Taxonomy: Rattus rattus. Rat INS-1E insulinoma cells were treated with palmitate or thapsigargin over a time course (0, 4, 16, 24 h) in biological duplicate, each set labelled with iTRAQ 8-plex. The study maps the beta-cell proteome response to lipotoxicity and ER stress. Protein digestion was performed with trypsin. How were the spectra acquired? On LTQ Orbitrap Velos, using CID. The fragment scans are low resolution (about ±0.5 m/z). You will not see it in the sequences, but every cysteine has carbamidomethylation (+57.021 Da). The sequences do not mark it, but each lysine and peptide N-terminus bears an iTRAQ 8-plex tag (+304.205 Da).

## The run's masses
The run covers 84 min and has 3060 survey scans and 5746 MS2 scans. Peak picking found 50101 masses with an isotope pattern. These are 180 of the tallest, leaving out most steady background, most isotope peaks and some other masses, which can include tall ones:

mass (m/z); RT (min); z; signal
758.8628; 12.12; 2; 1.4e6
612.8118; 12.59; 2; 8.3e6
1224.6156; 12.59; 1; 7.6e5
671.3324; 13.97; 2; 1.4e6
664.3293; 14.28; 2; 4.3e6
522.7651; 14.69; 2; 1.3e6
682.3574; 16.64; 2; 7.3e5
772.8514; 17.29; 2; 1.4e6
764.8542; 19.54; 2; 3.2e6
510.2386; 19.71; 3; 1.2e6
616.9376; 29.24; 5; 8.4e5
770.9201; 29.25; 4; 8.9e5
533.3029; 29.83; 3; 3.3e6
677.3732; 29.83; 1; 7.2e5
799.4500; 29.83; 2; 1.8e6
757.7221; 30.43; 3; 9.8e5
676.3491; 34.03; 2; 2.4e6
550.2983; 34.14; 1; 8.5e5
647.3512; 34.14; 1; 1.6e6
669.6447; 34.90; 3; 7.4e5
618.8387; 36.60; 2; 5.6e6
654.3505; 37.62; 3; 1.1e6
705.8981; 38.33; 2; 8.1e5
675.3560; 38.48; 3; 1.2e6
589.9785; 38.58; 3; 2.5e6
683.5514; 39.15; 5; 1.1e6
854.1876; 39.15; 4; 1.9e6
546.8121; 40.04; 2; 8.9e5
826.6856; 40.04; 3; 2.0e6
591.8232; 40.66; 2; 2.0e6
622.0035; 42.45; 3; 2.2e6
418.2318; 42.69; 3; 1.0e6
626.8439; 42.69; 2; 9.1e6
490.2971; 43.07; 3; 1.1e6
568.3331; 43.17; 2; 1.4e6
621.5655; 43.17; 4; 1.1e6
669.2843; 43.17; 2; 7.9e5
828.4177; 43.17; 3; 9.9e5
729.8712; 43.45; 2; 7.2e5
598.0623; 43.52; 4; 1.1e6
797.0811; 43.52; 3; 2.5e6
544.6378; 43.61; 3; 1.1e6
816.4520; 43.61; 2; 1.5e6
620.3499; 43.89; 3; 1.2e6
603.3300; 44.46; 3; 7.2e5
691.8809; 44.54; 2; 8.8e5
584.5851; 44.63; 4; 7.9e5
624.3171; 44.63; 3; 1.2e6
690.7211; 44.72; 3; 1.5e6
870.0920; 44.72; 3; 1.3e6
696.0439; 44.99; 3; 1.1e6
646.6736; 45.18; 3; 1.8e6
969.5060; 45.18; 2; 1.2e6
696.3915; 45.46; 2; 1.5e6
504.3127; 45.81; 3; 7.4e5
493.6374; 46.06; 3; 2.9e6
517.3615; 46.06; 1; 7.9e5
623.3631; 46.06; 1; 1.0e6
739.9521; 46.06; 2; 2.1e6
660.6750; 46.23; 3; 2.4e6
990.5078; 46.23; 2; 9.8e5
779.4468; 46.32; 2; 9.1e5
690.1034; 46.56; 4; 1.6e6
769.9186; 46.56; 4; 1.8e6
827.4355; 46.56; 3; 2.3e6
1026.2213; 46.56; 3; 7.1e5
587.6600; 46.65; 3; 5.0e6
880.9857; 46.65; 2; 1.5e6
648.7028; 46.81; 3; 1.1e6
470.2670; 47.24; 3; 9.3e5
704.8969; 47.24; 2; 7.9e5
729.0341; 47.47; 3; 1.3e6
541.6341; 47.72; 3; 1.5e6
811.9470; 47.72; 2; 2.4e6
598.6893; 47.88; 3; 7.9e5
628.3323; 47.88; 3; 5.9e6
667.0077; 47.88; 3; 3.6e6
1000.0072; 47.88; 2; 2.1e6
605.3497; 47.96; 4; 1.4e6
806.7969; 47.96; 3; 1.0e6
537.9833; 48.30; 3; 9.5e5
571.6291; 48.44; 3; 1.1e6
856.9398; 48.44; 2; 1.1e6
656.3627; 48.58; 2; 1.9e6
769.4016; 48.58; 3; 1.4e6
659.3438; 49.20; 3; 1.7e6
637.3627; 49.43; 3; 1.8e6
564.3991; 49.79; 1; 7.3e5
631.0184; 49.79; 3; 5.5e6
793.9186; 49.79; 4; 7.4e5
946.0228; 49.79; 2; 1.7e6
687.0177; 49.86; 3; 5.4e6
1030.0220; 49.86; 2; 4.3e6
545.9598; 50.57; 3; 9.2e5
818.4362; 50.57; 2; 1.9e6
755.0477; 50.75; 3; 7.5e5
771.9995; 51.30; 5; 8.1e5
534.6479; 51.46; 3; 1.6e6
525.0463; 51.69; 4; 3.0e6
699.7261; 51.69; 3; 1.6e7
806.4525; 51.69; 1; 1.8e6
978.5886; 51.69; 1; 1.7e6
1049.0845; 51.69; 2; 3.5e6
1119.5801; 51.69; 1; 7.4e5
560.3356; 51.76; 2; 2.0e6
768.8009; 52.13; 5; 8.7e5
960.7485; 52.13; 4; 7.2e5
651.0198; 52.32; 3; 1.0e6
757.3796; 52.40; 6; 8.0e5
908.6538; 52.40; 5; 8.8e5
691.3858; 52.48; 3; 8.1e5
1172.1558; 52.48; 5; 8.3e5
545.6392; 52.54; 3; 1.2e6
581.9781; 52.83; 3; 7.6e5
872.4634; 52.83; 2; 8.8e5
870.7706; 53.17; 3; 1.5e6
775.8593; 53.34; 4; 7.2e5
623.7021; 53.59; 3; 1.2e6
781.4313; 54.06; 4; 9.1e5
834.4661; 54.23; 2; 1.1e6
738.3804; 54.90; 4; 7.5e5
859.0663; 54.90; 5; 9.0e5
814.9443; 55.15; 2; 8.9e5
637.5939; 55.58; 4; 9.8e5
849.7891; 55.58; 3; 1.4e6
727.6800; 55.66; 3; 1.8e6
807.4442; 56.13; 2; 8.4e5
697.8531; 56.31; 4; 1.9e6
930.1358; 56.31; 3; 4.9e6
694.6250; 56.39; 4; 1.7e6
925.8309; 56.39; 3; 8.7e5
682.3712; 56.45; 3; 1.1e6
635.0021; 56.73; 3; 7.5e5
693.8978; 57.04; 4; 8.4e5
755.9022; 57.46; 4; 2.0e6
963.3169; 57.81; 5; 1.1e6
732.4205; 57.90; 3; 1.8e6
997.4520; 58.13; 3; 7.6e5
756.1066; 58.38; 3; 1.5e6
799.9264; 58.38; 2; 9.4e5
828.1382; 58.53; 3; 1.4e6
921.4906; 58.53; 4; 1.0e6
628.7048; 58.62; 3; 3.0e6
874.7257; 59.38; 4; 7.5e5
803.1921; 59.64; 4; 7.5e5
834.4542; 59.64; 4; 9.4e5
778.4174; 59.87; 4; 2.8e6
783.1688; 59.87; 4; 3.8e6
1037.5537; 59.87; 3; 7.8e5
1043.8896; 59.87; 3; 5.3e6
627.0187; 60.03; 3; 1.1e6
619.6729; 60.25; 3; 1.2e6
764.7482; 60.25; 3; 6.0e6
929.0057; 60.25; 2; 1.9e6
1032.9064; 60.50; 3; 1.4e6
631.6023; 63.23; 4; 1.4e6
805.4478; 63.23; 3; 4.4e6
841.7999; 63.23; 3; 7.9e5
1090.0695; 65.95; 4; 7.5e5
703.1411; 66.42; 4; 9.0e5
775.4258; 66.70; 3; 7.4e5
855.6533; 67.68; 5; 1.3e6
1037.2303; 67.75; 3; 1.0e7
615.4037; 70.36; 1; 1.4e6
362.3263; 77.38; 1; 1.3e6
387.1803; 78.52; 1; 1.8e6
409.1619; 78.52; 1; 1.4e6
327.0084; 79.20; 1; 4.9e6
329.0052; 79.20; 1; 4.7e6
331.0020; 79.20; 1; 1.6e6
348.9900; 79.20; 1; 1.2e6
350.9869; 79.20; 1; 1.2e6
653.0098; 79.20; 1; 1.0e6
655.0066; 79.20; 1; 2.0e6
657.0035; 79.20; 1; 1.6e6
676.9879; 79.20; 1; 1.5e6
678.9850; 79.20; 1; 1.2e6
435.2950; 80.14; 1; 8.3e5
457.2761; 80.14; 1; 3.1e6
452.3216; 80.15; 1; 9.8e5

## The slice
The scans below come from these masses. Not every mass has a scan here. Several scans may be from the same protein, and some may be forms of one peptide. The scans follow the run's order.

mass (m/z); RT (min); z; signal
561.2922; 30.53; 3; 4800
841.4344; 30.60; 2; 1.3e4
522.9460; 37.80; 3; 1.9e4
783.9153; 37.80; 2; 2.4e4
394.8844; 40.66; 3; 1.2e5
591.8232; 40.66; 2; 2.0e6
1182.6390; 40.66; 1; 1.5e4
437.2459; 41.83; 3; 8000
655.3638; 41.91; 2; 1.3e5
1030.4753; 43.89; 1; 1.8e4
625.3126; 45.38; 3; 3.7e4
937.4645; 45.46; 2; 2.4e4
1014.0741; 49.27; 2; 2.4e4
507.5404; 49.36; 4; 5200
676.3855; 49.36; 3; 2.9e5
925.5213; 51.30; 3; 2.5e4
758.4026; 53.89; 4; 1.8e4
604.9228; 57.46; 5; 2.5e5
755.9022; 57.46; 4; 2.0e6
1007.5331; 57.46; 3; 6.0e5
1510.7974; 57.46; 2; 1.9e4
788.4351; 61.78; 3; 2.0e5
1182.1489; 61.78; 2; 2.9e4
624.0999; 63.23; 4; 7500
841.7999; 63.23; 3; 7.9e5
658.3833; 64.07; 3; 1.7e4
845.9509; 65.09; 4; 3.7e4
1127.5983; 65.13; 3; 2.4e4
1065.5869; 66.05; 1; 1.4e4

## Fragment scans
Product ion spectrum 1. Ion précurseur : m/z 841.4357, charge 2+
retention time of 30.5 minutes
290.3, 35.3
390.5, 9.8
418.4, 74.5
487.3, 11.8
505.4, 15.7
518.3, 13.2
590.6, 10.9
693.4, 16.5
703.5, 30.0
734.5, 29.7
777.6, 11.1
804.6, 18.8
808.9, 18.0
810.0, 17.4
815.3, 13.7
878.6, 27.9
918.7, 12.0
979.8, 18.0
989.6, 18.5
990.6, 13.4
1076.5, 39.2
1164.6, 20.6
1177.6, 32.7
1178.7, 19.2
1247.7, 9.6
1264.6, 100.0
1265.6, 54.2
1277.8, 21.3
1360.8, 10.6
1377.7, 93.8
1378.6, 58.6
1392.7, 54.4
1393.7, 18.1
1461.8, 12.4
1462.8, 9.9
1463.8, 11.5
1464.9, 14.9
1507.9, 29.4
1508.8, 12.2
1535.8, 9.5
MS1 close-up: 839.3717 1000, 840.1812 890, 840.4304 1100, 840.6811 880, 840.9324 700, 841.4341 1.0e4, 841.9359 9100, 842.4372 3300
Fragment ions:
y2 +DR: 290.3
y4 +ID: 518.3
y6 +GQ: 703.5
y7 +T: 804.6
y8 +N: 918.7
y9 +A: 989.6
y10 +S: 1076.5
y11 +T: 1177.6
y12 +S: 1264.6
b1 +L: 418.4
b2 +S: 505.4
b4 +TS: 693.4
b6 +AN: 878.6
b7 +T: 979.8
b9 +GQ: 1164.6
b10 +I: 1277.8
b11 +D: 1392.7
b12 +D: 1507.9
y12-NH3: 1247.7
b2-H2O: 487.3
a1: 390.5
y9 isotope: 990.6
y11 isotope: 1178.7
y12 isotope: 1265.6
b11 isotope: 1393.7
b12 isotope: 1508.8
Suggested sequence: LSTSANTGQIDDR 99%

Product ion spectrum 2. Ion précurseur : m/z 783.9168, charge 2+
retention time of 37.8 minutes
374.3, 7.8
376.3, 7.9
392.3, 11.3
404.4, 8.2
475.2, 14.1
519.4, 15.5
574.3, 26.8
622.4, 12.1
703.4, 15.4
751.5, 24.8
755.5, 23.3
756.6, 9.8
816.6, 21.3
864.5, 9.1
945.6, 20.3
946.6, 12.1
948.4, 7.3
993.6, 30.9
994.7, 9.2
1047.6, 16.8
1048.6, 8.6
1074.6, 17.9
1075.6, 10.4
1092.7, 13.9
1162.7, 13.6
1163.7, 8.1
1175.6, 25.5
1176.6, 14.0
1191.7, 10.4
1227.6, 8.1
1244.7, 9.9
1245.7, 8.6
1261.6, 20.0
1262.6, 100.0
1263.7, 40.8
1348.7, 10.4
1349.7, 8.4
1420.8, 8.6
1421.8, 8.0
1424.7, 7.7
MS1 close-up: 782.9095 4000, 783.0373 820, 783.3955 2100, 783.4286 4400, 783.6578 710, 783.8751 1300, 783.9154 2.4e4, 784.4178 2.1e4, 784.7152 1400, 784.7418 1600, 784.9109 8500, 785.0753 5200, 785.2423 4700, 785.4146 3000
Fragment ions:
y3 +NSR: 376.3
y5 +VV: 574.3
y6 +E: 703.4
y7 +L: 816.6
y8 +E: 945.6
y9 +E: 1074.6
y10 +T: 1175.6
b1 +S: 392.3
b3 +TE: 622.4
b4 +E: 751.5
b5 +L: 864.5
b6 +E: 993.6
b7 +V: 1092.7
b8 +V: 1191.7
y4 or b2-H2O: 475.2
y8 isotope: 946.6
b6 isotope: 994.7
y9 isotope: 1075.6
y10 isotope: 1176.6
Suggested sequence: STEELEVVNSR 99%

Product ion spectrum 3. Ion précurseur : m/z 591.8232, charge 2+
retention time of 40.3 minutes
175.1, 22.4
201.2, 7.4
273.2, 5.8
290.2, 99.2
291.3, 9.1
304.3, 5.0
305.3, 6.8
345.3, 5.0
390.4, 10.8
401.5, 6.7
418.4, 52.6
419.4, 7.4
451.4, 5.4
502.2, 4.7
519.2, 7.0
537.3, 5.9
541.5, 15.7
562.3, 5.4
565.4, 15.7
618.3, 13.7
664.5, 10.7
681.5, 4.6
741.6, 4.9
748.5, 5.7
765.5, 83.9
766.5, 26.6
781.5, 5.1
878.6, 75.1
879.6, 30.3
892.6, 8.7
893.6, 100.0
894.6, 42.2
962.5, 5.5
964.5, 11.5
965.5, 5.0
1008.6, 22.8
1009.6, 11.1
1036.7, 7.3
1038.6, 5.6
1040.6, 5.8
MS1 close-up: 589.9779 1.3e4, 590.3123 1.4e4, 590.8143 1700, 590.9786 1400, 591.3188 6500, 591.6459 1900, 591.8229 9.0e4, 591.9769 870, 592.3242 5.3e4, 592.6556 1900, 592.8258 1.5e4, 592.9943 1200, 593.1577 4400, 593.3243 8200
Fragment ions:
y1 +R: 175.1
y2 +D: 290.2
y4 +ND: 519.2
y5 +V: 618.3
y6 +F: 765.5
b1 +I: 418.4
b2 +F: 565.4
b3 +V: 664.5
b5 +ND: 893.6
b6 +D: 1008.6
y2-NH3: 273.2
y4-NH3: 502.2
y6-NH3: 748.5
a1: 390.4
b1 isotope: 419.4
y6 isotope: 766.5
b5 isotope: 894.6
b6 isotope: 1009.6
Suggested sequence: IFVNDDR 98%

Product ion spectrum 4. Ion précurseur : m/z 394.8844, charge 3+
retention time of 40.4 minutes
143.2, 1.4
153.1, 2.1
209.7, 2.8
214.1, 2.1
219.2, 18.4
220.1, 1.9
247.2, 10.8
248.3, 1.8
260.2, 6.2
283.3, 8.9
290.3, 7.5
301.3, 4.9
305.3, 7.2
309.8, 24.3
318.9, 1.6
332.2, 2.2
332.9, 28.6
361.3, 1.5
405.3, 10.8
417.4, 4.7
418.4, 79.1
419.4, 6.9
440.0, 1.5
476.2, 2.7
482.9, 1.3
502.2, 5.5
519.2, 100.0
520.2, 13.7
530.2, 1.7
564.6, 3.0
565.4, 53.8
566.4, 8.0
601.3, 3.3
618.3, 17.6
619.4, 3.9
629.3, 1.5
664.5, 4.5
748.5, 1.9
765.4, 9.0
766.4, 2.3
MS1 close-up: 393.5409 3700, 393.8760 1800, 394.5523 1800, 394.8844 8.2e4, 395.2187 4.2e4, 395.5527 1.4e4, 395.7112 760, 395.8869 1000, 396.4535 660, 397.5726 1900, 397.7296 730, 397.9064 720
The same neutral mass as scan 3, at another charge and at about the same time. Recurring here: scan 3's b1, b2, b3, y2, y4, y5 and y6.
Fragment ions:
y2 +DR: 290.3
y3 +D: 405.3
y4 +N: 519.2
y4(2+): 260.2
y5 +V: 618.3
y5(2+): 309.8
y6 +F: 765.4
b1 +I: 418.4
b2 +F: 565.4
b2(2+): 283.3
b3 +V: 664.5
b3(2+): 332.9
y4-NH3: 502.2
y5-NH3: 601.3
b1 isotope: 419.4
y4 isotope: 520.2
b2 isotope: 566.4
y5 isotope: 619.4
y6 isotope: 766.4
Suggested sequence: IFVNDDR 99%

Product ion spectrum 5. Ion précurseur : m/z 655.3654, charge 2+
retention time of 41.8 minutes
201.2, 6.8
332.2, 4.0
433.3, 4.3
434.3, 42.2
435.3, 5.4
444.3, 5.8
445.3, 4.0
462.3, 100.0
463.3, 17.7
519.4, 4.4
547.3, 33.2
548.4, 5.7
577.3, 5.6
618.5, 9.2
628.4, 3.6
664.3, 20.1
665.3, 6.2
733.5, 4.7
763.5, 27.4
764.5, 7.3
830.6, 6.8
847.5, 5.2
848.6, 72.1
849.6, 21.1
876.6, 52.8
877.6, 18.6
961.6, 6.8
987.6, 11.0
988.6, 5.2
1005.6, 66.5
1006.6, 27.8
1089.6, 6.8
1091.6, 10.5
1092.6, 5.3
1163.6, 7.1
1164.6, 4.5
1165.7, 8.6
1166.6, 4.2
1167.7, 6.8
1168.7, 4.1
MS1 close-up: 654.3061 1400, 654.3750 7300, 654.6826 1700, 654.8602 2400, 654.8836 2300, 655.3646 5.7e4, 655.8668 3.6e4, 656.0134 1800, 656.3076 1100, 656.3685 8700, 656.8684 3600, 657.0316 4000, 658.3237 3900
Fragment ions:
y4: 462.3
y5 +D: 577.3
y6 +S: 664.3
y7 +V: 763.5
y8 +L: 876.6
b1 +E: 434.3
b2 +L: 547.3
b4 +VS: 733.5
b5 +D: 848.6
b6 +I: 961.6
y3-NH3: 332.2
y4-H2O: 444.3
b3-H2O: 628.4
b5-H2O: 830.6
a2: 519.4
a3: 618.5
b1 isotope: 435.3
y4 isotope: 463.3
b2 isotope: 548.4
y6 isotope: 665.3
y7 isotope: 764.5
b5 isotope: 849.6
y8 isotope: 877.6
Suggested sequence: ELVSDISSR 99%

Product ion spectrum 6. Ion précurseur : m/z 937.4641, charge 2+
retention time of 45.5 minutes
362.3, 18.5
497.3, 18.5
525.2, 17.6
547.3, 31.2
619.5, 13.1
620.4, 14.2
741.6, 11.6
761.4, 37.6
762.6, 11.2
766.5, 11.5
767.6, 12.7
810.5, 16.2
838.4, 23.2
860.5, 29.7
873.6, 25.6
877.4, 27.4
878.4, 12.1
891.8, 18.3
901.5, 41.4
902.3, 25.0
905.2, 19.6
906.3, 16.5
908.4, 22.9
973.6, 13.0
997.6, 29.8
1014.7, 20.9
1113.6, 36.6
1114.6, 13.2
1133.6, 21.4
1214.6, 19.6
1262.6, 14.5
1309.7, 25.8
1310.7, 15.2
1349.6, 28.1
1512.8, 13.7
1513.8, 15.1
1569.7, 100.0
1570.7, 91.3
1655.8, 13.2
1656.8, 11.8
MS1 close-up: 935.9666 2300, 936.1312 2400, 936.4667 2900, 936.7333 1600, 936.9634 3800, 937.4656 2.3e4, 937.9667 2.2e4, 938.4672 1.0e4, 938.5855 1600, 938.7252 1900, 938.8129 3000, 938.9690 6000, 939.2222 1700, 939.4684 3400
Fragment ions:
y5: 547.3
y7 +TI: 761.4
y8 +V: 860.5
y9 +I: 973.6
y10 +C: 1133.6
y11 +E: 1262.6
y12 +S: 1349.6
y13 +Y: 1512.8
b1 +G: 362.3
b2 +Y: 525.2
b5 +SEC: 901.5
b6 +I: 1014.7
b7 +V: 1113.6
b8 +T: 1214.6
b9-H2O: 1309.7
a2: 497.3
y7 isotope: 762.6
b5 isotope: 902.3
b7 isotope: 1114.6
b9-H2O isotope: 1310.7
y13 isotope: 1513.8
Suggested sequence: GYSECIVTIGGEER 99%

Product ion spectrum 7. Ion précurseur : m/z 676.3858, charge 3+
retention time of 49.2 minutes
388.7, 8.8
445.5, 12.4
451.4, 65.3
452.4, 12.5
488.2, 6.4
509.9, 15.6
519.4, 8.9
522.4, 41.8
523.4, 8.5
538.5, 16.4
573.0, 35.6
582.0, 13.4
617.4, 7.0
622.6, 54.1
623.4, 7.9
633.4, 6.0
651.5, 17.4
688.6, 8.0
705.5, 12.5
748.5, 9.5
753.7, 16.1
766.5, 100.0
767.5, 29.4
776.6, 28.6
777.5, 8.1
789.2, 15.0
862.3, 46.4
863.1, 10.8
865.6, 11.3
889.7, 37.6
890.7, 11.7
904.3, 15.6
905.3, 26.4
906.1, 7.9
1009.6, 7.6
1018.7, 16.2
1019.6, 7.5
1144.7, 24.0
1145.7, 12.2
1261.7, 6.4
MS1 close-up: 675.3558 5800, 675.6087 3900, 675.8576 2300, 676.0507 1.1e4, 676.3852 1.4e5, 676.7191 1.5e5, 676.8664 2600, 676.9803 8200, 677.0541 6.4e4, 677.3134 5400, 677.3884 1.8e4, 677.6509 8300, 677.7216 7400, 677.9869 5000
Fragment ions:
y1 +K: 451.4
y2 +A: 522.4
y3 +E: 651.5
y4 +D: 766.5
y5 +V: 865.6
y7 +GS: 1009.6
b2 +TL: 519.4
b4 +SV: 705.5
b5 +A: 776.6
b6 +I: 889.7
b6(2+): 445.5
b7 +E: 1018.7
b7(2+): 509.9
b8(2+) +G: 538.5
b9(2+) +S: 582.0
b10 +V: 1261.7
b12(2+) +DE: 753.7
b13(2+) +A: 789.2
y3-H2O: 633.4
y9-H2O(2+): 617.4
b9-H2O: 1144.7
b9-H2O(2+): 573.0
b10-H2O(2+): 622.6
y4-H2O or a5: 748.5
y1 isotope: 452.4
y2 isotope: 523.4
y4 isotope: 767.5
b5 isotope: 777.5
b6 isotope: 890.7
b7 isotope: 1019.6
b9-H2O isotope: 1145.7
Suggested sequence: TLSVAIEGSVDEAK 99%

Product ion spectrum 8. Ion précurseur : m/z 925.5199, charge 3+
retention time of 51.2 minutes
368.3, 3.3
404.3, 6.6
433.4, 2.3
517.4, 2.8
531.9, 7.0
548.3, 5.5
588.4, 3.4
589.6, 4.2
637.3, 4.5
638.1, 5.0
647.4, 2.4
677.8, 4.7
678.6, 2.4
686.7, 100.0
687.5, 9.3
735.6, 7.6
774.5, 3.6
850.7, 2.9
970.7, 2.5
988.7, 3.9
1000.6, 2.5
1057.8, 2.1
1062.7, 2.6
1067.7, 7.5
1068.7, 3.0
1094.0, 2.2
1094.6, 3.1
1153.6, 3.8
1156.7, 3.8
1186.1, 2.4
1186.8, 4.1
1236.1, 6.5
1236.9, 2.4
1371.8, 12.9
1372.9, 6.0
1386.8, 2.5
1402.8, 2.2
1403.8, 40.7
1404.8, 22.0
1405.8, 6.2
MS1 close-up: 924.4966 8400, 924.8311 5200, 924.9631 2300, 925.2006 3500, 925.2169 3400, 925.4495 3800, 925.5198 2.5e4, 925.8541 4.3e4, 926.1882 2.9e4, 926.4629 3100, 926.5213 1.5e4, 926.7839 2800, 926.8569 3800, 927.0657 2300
Fragment ions:
y3 +RQK: 735.6
y3(2+): 368.3
y6 +VLD: 1062.7
y6(2+): 531.9
y9 +PPD: 1371.8
y9(2+): 686.7
b1 +V: 404.3
b2 +L: 517.4
b3 +A: 588.4
b5 +GE: 774.5
b7 +TL: 988.7
b11: 1403.8
y1-H2O: 433.4
b7-H2O: 970.7
b9-H2O: 1156.7
b11-NH3: 1386.8
b19-H2O(2+): 1153.6
y9 isotope: 1372.9
b11 isotope: 1404.8
Suggested sequence: VLAGETLSVNDPPDVLDRQK 99%

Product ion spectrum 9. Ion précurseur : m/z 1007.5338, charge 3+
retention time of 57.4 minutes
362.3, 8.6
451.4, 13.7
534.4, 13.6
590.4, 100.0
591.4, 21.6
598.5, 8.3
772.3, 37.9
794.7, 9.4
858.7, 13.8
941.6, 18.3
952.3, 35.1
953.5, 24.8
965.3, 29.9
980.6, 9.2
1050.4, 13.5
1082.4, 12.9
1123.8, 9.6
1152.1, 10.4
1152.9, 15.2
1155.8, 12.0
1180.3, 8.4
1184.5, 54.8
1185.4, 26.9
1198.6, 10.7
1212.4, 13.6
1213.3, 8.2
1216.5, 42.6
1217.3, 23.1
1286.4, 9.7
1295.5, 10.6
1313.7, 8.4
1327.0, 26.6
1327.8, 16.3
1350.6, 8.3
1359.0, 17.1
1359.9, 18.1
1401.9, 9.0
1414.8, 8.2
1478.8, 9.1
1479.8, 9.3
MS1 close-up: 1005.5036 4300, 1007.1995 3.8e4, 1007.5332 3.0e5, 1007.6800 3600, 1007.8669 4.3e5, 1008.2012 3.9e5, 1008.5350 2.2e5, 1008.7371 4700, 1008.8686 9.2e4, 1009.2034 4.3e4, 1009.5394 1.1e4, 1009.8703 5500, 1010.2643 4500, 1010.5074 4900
Fragment ions:
y1 +K: 451.4
y2 +M[Oxidation]: 598.5
y4 +FL: 858.7
y10: 1478.8
y19(2+): 1216.5
b1 +G: 362.3
b3 +LD: 590.4
b10: 1327.0
b12(2+) +TD: 772.3
b16(2+): 952.3
b18(2+) +LM[Oxidation]: 1082.4
b19(2+) +F: 1155.8
b20(2+) +L: 1212.4
b3 isotope: 591.4
b10 isotope: 1327.8
y10 isotope: 1479.8
Suggested sequence: GLDPERIIGATDSSGELM[Oxidation]FLM[Oxidation]K 90%

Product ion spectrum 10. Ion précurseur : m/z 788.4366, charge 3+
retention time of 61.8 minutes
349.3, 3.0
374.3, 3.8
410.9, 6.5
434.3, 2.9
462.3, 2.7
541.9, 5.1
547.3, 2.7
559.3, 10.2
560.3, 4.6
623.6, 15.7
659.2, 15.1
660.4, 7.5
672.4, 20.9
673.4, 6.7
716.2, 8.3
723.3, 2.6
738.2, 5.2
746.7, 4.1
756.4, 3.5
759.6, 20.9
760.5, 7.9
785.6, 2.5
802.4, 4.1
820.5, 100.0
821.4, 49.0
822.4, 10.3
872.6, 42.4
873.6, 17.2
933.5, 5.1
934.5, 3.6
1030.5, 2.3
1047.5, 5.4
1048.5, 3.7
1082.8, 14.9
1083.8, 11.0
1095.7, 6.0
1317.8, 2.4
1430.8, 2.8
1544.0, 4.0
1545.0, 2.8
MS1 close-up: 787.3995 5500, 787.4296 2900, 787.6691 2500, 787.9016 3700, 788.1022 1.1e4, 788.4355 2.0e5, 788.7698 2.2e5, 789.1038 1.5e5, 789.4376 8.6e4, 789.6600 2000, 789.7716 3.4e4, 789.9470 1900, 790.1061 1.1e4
Fragment ions:
y3 +QAR: 374.3
y6 +SDM[Oxidation]: 723.3
y7 +P: 820.5
y7(2+): 410.9
y8 +L: 933.5
y9 +N: 1047.5
y13(2+): 746.7
b1 +E: 434.3
b2 +L: 547.3
b4 +LV: 759.6
b5 +L: 872.6
b7 +PI: 1082.8
b7(2+): 541.9
b8(2+) +Y: 623.6
b9(2+) +A: 659.2
b10 +N: 1430.8
b10(2+): 716.2
b11 +L: 1544.0
y7-H2O: 802.4
y9-NH3: 1030.5
b4 isotope: 760.5
y7 isotope: 821.4
b5 isotope: 873.6
y8 isotope: 934.5
y9 isotope: 1048.5
b7 isotope: 1083.8
b11 isotope: 1545.0
Suggested sequence: ELLVLPIYANLPSDM[Oxidation]QAR 99%

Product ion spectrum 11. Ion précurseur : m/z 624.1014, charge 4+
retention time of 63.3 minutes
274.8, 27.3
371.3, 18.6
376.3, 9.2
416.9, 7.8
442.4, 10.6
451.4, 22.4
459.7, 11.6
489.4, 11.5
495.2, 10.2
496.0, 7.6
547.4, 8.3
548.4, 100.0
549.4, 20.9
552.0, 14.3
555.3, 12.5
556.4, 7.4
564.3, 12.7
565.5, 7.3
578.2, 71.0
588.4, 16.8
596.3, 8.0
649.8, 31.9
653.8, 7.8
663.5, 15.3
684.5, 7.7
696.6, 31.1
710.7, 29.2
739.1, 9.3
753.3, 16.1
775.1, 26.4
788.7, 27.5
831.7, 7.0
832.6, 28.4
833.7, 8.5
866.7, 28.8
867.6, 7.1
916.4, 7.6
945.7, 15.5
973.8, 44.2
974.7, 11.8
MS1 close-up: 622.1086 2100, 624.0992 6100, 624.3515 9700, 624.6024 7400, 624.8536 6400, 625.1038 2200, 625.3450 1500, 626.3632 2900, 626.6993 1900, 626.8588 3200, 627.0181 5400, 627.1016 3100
Fragment ions:
y1 +K: 451.4
y2 +P: 548.4
y2(2+): 274.8
y3 +D: 663.5
y7(2+): 552.0
b1 +A: 376.3
b2 +L: 489.4
b3 +V: 588.4
b5 +DE: 832.6
b5(2+): 416.9
b6 +L: 945.7
y2 isotope: 549.4
b5 isotope: 833.7
Suggested sequence: ALVDELEWEIARVDPK at M+2 90%

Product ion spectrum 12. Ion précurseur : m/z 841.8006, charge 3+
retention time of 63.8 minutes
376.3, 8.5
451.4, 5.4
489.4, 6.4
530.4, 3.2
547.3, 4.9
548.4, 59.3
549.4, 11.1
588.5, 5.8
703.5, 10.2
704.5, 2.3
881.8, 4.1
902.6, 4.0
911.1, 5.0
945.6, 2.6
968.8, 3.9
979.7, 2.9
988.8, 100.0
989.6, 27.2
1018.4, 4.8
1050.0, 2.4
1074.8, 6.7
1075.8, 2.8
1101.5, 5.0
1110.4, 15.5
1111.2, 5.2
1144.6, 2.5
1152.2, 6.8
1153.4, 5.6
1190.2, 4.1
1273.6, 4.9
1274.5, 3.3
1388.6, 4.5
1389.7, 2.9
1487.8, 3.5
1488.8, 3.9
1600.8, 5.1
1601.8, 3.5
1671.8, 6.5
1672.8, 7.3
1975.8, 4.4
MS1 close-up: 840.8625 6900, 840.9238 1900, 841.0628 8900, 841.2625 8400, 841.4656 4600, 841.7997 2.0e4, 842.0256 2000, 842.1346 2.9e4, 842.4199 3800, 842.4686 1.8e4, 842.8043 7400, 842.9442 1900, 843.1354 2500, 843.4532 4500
Fragment ions:
y1 +K: 451.4
y2 +P: 548.4
y6: 989.6
y12(2+): 911.1
y13(2+) +D: 968.8
y14(2+) +V: 1018.4
b1 +A: 376.3
b2 +L: 489.4
b3 +V: 588.5
b4 +D: 703.5
b6 +EL: 945.6
b12(2+): 881.8
b14(2+) +VD: 988.8
y2-H2O: 530.4
b14-H2O(2+): 979.7
y2 isotope: 549.4
b4 isotope: 704.5
Suggested sequence: ALVDELEW[Dioxidation]EIARVDPK 75% or something else 25%

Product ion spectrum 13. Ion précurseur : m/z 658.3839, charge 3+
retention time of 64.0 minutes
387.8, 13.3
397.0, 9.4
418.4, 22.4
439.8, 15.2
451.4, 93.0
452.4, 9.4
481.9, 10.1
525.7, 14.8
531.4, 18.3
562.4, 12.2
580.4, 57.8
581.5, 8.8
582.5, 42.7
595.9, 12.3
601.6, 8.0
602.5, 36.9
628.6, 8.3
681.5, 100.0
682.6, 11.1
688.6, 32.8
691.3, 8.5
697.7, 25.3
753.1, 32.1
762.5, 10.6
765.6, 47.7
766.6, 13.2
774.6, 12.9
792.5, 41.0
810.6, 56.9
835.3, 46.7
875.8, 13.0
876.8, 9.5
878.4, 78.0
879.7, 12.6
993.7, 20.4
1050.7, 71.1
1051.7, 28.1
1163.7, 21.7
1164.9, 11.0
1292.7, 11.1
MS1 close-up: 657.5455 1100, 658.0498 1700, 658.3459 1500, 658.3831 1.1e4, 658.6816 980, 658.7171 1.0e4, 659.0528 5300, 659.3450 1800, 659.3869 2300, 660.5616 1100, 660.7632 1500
Fragment ions:
y1 +K: 451.4
y2 +E: 580.4
y3 +T: 681.5
y4 +E: 810.6
b1 +I: 418.4
b2 +L: 531.4
b3 +A: 602.5
b4 +Y: 765.6
b6 +ID: 993.7
b7 +G: 1050.7
b7(2+): 525.7
b8 +L: 1163.7
b8(2+): 582.5
b9 +E: 1292.7
b10(2+) +T: 697.7
y2-H2O: 562.4
y4-H2O: 792.5
y6-H2O(2+): 481.9
y8-H2O(2+): 595.9
b10-H2O(2+): 688.6
b11-H2O(2+): 753.1
y1 isotope: 452.4
y2 isotope: 581.5
y3 isotope: 682.6
b4 isotope: 766.6
b7 isotope: 1051.7
Suggested sequence: ILAYIDGLETEK 99%

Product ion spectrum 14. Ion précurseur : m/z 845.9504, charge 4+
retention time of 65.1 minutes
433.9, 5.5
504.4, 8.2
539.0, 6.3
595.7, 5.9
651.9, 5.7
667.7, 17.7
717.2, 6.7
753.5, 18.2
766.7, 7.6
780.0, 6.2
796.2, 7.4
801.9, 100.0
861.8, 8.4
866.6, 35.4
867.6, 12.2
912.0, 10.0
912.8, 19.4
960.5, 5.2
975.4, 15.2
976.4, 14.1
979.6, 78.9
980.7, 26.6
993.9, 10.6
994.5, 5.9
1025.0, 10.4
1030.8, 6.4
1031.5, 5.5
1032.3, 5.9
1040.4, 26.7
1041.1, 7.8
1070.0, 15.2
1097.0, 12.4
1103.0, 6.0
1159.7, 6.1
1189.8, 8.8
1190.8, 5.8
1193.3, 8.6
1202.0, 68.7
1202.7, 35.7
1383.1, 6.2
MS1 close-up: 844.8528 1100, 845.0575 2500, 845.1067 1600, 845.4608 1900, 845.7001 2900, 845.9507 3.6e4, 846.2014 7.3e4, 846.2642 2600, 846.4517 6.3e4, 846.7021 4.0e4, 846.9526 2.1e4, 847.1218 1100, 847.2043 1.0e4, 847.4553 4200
Fragment ions:
y4: 504.4
y11(2+): 667.7
y12(2+) +V: 717.2
y13(2+) +V: 766.7
y15(2+) +YQ: 912.0
y17(2+) +QQ: 1040.4
y18(2+) +I: 1097.0
y20(2+) +PL: 1202.0
y20(3+): 801.9
b3 +W[Dioxidation]TE: 753.5
b4 +L: 866.6
b4(2+): 433.9
b5 +L: 979.6
b6(2+) +P: 539.0
b7 +L: 1189.8
b10(2+) +IQQ: 780.0
b11(2+) +Y: 861.8
b13(2+) +QV: 975.4
b14(2+) +V: 1025.0
b15(2+) +R: 1103.0
b20(2+): 1383.1
y10-H2O: 1159.7
b4 isotope: 867.6
b5 isotope: 980.7
b7 isotope: 1190.8
Suggested sequence: W[Dioxidation]TELLPLIQQYQVVRLDDCGLTEVR 85% or something else 15%

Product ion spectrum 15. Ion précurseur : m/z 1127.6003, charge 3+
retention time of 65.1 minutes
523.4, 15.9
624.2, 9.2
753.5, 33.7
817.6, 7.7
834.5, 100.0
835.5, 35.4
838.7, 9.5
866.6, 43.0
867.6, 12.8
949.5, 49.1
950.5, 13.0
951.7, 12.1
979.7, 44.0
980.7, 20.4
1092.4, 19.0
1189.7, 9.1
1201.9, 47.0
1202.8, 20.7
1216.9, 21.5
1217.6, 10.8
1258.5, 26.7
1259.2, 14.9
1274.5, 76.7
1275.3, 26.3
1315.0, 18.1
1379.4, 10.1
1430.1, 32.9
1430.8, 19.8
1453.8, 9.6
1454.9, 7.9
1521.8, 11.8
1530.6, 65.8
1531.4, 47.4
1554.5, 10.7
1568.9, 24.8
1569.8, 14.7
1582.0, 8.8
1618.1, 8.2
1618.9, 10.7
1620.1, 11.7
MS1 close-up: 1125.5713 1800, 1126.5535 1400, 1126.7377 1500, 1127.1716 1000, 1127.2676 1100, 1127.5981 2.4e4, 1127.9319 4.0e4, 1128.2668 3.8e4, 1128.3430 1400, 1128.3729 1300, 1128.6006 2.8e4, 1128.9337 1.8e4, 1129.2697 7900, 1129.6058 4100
Fragment ions:
y7: 834.5
y8 +D: 949.5
y20(2+): 1201.9
y21(2+) +L: 1258.5
y22(2+) +L: 1315.0
y23(2+) +E: 1379.4
y24(2+) +T: 1430.1
b1 +W[Dioxidation]: 523.4
b3 +TE: 753.5
b4 +L: 866.6
b5 +L: 979.7
b7 +PL: 1189.7
b17(2+): 1216.9
b18(2+) +D: 1274.5
b23(2+): 1554.5
y7-NH3: 817.6
y7 isotope: 835.5
b4 isotope: 867.6
y8 isotope: 950.5
b5 isotope: 980.7
Suggested sequence: W[Dioxidation]TELLPLIQQYQVVRLDDCGLTEVR 40% or something else 60%

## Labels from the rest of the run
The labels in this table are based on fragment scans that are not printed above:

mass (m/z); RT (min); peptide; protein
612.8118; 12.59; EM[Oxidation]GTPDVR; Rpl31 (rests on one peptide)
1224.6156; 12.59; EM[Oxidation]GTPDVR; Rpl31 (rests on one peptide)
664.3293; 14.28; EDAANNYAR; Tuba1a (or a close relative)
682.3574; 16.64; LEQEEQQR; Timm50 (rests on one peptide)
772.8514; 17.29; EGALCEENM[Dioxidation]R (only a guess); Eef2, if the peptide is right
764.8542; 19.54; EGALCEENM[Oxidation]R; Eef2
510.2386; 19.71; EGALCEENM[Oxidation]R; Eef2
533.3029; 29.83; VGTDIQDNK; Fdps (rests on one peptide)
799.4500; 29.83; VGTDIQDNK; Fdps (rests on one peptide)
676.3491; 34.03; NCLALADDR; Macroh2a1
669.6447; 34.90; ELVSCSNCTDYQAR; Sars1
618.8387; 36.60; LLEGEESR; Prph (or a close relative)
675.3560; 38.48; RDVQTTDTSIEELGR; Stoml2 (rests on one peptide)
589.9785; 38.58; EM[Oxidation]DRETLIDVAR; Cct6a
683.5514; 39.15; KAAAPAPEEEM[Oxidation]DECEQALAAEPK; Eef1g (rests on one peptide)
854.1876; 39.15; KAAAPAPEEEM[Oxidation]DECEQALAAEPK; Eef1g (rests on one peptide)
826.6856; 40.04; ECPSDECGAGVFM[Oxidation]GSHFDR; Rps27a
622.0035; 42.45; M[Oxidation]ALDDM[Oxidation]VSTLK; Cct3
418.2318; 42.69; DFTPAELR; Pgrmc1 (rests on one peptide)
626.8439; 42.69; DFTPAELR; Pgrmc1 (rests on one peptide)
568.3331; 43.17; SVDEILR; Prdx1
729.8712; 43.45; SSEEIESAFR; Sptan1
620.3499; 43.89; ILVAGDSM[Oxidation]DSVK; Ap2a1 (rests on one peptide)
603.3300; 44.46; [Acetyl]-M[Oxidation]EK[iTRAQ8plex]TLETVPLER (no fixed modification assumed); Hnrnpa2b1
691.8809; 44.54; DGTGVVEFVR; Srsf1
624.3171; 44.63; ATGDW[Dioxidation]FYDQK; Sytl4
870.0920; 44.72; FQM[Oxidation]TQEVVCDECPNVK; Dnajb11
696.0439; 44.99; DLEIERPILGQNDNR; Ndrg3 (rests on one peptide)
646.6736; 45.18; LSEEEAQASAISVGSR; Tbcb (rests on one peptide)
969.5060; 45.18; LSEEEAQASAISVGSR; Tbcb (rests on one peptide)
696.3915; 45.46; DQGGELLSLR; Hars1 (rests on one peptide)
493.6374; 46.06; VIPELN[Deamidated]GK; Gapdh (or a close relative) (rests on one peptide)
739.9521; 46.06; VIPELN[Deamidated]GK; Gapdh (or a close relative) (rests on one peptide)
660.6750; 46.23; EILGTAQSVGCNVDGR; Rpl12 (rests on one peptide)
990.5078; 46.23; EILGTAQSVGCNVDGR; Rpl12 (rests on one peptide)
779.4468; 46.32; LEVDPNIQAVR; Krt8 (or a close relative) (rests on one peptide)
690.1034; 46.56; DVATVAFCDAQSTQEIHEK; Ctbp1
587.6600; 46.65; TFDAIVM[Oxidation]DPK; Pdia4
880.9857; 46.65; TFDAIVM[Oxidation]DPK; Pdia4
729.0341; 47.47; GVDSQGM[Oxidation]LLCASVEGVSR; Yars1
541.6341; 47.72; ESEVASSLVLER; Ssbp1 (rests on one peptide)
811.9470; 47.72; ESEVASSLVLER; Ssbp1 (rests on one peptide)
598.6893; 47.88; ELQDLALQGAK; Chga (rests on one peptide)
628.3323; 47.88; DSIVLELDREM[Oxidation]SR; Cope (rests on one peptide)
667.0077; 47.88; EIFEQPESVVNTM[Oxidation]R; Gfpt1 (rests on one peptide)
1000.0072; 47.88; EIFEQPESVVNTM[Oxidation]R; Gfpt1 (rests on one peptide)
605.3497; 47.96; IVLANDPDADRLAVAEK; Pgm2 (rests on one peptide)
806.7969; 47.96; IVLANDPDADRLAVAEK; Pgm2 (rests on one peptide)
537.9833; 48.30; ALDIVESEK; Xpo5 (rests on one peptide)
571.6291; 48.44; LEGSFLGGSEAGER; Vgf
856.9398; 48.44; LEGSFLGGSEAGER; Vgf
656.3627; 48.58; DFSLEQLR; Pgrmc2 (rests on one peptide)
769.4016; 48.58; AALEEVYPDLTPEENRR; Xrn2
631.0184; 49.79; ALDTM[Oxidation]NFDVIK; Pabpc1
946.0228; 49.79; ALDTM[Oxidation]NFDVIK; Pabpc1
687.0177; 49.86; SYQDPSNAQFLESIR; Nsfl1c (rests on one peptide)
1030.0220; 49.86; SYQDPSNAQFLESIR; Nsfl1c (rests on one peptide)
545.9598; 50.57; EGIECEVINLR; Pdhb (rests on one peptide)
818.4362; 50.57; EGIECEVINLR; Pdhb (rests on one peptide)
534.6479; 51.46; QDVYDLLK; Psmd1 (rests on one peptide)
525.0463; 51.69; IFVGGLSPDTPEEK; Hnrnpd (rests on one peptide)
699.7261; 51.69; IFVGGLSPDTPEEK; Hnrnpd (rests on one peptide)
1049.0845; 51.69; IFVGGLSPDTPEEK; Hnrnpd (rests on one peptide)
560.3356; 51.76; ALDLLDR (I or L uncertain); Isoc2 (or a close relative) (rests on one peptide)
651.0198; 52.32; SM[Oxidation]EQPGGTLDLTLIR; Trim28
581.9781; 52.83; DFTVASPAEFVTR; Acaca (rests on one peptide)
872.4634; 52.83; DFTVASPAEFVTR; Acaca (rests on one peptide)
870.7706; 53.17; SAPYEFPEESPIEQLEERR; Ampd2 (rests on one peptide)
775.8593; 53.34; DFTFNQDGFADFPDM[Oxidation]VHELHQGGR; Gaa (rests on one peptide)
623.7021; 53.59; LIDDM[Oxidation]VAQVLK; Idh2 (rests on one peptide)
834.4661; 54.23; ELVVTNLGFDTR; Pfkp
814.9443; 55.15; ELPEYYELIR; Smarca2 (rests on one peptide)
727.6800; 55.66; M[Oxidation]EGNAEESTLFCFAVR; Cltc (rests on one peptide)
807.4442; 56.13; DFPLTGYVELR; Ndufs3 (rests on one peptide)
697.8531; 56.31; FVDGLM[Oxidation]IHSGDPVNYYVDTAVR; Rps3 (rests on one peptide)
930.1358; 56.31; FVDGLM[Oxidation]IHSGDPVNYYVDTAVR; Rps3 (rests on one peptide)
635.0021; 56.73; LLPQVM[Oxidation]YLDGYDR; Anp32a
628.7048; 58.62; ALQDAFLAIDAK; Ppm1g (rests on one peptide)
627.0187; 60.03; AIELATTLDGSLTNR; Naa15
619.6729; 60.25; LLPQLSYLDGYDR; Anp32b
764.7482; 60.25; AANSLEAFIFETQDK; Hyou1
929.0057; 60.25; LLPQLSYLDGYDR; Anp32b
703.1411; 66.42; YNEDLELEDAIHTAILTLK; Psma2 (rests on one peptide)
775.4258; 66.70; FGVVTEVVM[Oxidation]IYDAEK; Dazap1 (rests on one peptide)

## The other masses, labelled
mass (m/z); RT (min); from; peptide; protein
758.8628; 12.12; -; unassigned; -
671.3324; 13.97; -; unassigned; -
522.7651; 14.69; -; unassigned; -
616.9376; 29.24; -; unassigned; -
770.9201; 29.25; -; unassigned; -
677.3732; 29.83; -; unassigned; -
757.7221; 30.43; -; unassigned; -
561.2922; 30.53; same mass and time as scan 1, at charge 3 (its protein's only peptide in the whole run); LSTSANTGQIDDR; Slc41a3 (rests on one peptide)
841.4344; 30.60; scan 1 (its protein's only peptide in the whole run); LSTSANTGQIDDR; Slc41a3 (rests on one peptide)
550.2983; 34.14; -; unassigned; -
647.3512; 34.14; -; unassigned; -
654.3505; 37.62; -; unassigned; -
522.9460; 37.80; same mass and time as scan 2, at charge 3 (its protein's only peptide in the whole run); STEELEVVNSR; Pcnt (rests on one peptide)
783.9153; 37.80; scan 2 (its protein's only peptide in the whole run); STEELEVVNSR; Pcnt (rests on one peptide)
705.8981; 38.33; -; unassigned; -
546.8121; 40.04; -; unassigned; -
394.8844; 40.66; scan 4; IFVNDDR; Ilf3
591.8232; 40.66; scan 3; IFVNDDR; Ilf3
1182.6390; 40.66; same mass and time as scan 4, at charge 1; IFVNDDR; Ilf3
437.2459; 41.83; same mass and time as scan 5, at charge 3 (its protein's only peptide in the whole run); ELVSDISSR; Ahctf1 (rests on one peptide)
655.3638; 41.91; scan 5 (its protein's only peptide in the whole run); ELVSDISSR; Ahctf1 (rests on one peptide)
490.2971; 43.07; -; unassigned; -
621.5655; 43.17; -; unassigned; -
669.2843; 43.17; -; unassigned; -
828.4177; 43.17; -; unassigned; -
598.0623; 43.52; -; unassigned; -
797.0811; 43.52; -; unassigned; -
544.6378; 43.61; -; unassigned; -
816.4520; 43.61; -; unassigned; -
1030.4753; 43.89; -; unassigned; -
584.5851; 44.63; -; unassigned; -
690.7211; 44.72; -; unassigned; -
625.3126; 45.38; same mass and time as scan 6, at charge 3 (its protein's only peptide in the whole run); GYSECIVTIGGEER; Gan (rests on one peptide)
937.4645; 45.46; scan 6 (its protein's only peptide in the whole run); GYSECIVTIGGEER; Gan (rests on one peptide)
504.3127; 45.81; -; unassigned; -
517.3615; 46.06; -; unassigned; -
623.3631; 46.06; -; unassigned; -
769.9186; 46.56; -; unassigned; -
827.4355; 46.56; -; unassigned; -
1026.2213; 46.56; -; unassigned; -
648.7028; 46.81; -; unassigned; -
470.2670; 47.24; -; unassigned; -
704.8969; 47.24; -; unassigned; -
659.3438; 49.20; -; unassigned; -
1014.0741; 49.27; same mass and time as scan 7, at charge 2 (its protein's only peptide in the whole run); TLSVAIEGSVDEAK; Thoc5 (rests on one peptide)
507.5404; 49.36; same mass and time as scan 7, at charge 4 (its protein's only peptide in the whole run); TLSVAIEGSVDEAK; Thoc5 (rests on one peptide)
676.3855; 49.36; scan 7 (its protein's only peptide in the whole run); TLSVAIEGSVDEAK; Thoc5 (rests on one peptide)
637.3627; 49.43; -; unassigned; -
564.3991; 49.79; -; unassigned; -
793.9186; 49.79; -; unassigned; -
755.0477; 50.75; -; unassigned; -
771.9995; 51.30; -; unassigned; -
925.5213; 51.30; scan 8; VLAGETLSVNDPPDVLDRQK; Ilf3
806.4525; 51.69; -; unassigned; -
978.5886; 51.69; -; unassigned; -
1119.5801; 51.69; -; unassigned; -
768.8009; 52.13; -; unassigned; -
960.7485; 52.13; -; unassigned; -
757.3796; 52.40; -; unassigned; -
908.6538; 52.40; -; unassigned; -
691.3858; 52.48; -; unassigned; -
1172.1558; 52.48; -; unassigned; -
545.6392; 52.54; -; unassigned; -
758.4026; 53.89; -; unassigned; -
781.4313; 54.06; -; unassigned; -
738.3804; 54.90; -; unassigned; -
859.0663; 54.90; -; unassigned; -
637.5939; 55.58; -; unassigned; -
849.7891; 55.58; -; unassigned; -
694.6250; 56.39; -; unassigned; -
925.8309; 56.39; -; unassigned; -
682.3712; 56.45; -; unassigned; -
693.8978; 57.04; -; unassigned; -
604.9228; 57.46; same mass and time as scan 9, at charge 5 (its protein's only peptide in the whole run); GLDPERIIGATDSSGELM[Oxidation]FLM[Oxidation]K; Cbx3 (rests on one peptide)
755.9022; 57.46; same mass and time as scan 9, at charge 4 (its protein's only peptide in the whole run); GLDPERIIGATDSSGELM[Oxidation]FLM[Oxidation]K; Cbx3 (rests on one peptide)
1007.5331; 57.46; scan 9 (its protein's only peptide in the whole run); GLDPERIIGATDSSGELM[Oxidation]FLM[Oxidation]K; Cbx3 (rests on one peptide)
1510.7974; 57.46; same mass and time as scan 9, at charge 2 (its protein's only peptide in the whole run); GLDPERIIGATDSSGELM[Oxidation]FLM[Oxidation]K; Cbx3 (rests on one peptide)
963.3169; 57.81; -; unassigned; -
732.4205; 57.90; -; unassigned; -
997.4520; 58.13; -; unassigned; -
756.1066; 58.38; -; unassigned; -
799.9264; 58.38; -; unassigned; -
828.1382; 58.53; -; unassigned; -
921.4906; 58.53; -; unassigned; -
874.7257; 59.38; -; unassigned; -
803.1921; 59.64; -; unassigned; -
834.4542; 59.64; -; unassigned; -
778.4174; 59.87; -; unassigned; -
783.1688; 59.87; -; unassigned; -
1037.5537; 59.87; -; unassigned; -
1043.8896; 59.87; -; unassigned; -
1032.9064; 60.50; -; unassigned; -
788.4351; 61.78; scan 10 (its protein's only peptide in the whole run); ELLVLPIYANLPSDM[Oxidation]QAR; Dhx16 (rests on one peptide)
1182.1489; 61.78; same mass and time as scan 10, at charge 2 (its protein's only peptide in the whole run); ELLVLPIYANLPSDM[Oxidation]QAR; Dhx16 (rests on one peptide)
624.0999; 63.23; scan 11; ALVDELEWEIARVDPK at M+2; Cnpy2
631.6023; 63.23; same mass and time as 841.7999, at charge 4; ALVDELEW[Dioxidation]EIARVDPK (uncertain); Cnpy2, if the peptide is right
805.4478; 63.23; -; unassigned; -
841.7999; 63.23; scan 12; ALVDELEW[Dioxidation]EIARVDPK (uncertain); Cnpy2, if the peptide is right
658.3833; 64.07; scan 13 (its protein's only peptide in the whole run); ILAYIDGLETEK; Scyl1 (rests on one peptide)
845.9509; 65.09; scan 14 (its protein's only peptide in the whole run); W[Dioxidation]TELLPLIQQYQVVRLDDCGLTEVR; Rnh1 (rests on one peptide)
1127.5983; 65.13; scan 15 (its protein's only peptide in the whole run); W[Dioxidation]TELLPLIQQYQVVRLDDCGLTEVR (only a guess); Rnh1, if the peptide is right (rests on one peptide)
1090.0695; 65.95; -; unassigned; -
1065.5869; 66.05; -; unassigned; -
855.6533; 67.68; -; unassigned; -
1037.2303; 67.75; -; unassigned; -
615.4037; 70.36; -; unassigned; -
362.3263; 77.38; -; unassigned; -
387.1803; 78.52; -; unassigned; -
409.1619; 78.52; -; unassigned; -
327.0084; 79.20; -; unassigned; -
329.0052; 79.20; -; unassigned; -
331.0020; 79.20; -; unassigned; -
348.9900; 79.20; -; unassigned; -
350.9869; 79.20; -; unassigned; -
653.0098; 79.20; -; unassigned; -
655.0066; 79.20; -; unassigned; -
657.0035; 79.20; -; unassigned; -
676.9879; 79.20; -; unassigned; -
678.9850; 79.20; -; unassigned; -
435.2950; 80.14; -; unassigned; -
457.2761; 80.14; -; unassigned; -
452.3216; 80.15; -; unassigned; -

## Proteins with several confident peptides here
- Scans 3, 4 and 8: 2 peptides of Interleukin enhancer-binding factor 3 (Ilf3, Q9JIL3, Rattus norvegicus). These scans cover residues 6-12 and 183-202 of its 897 residues.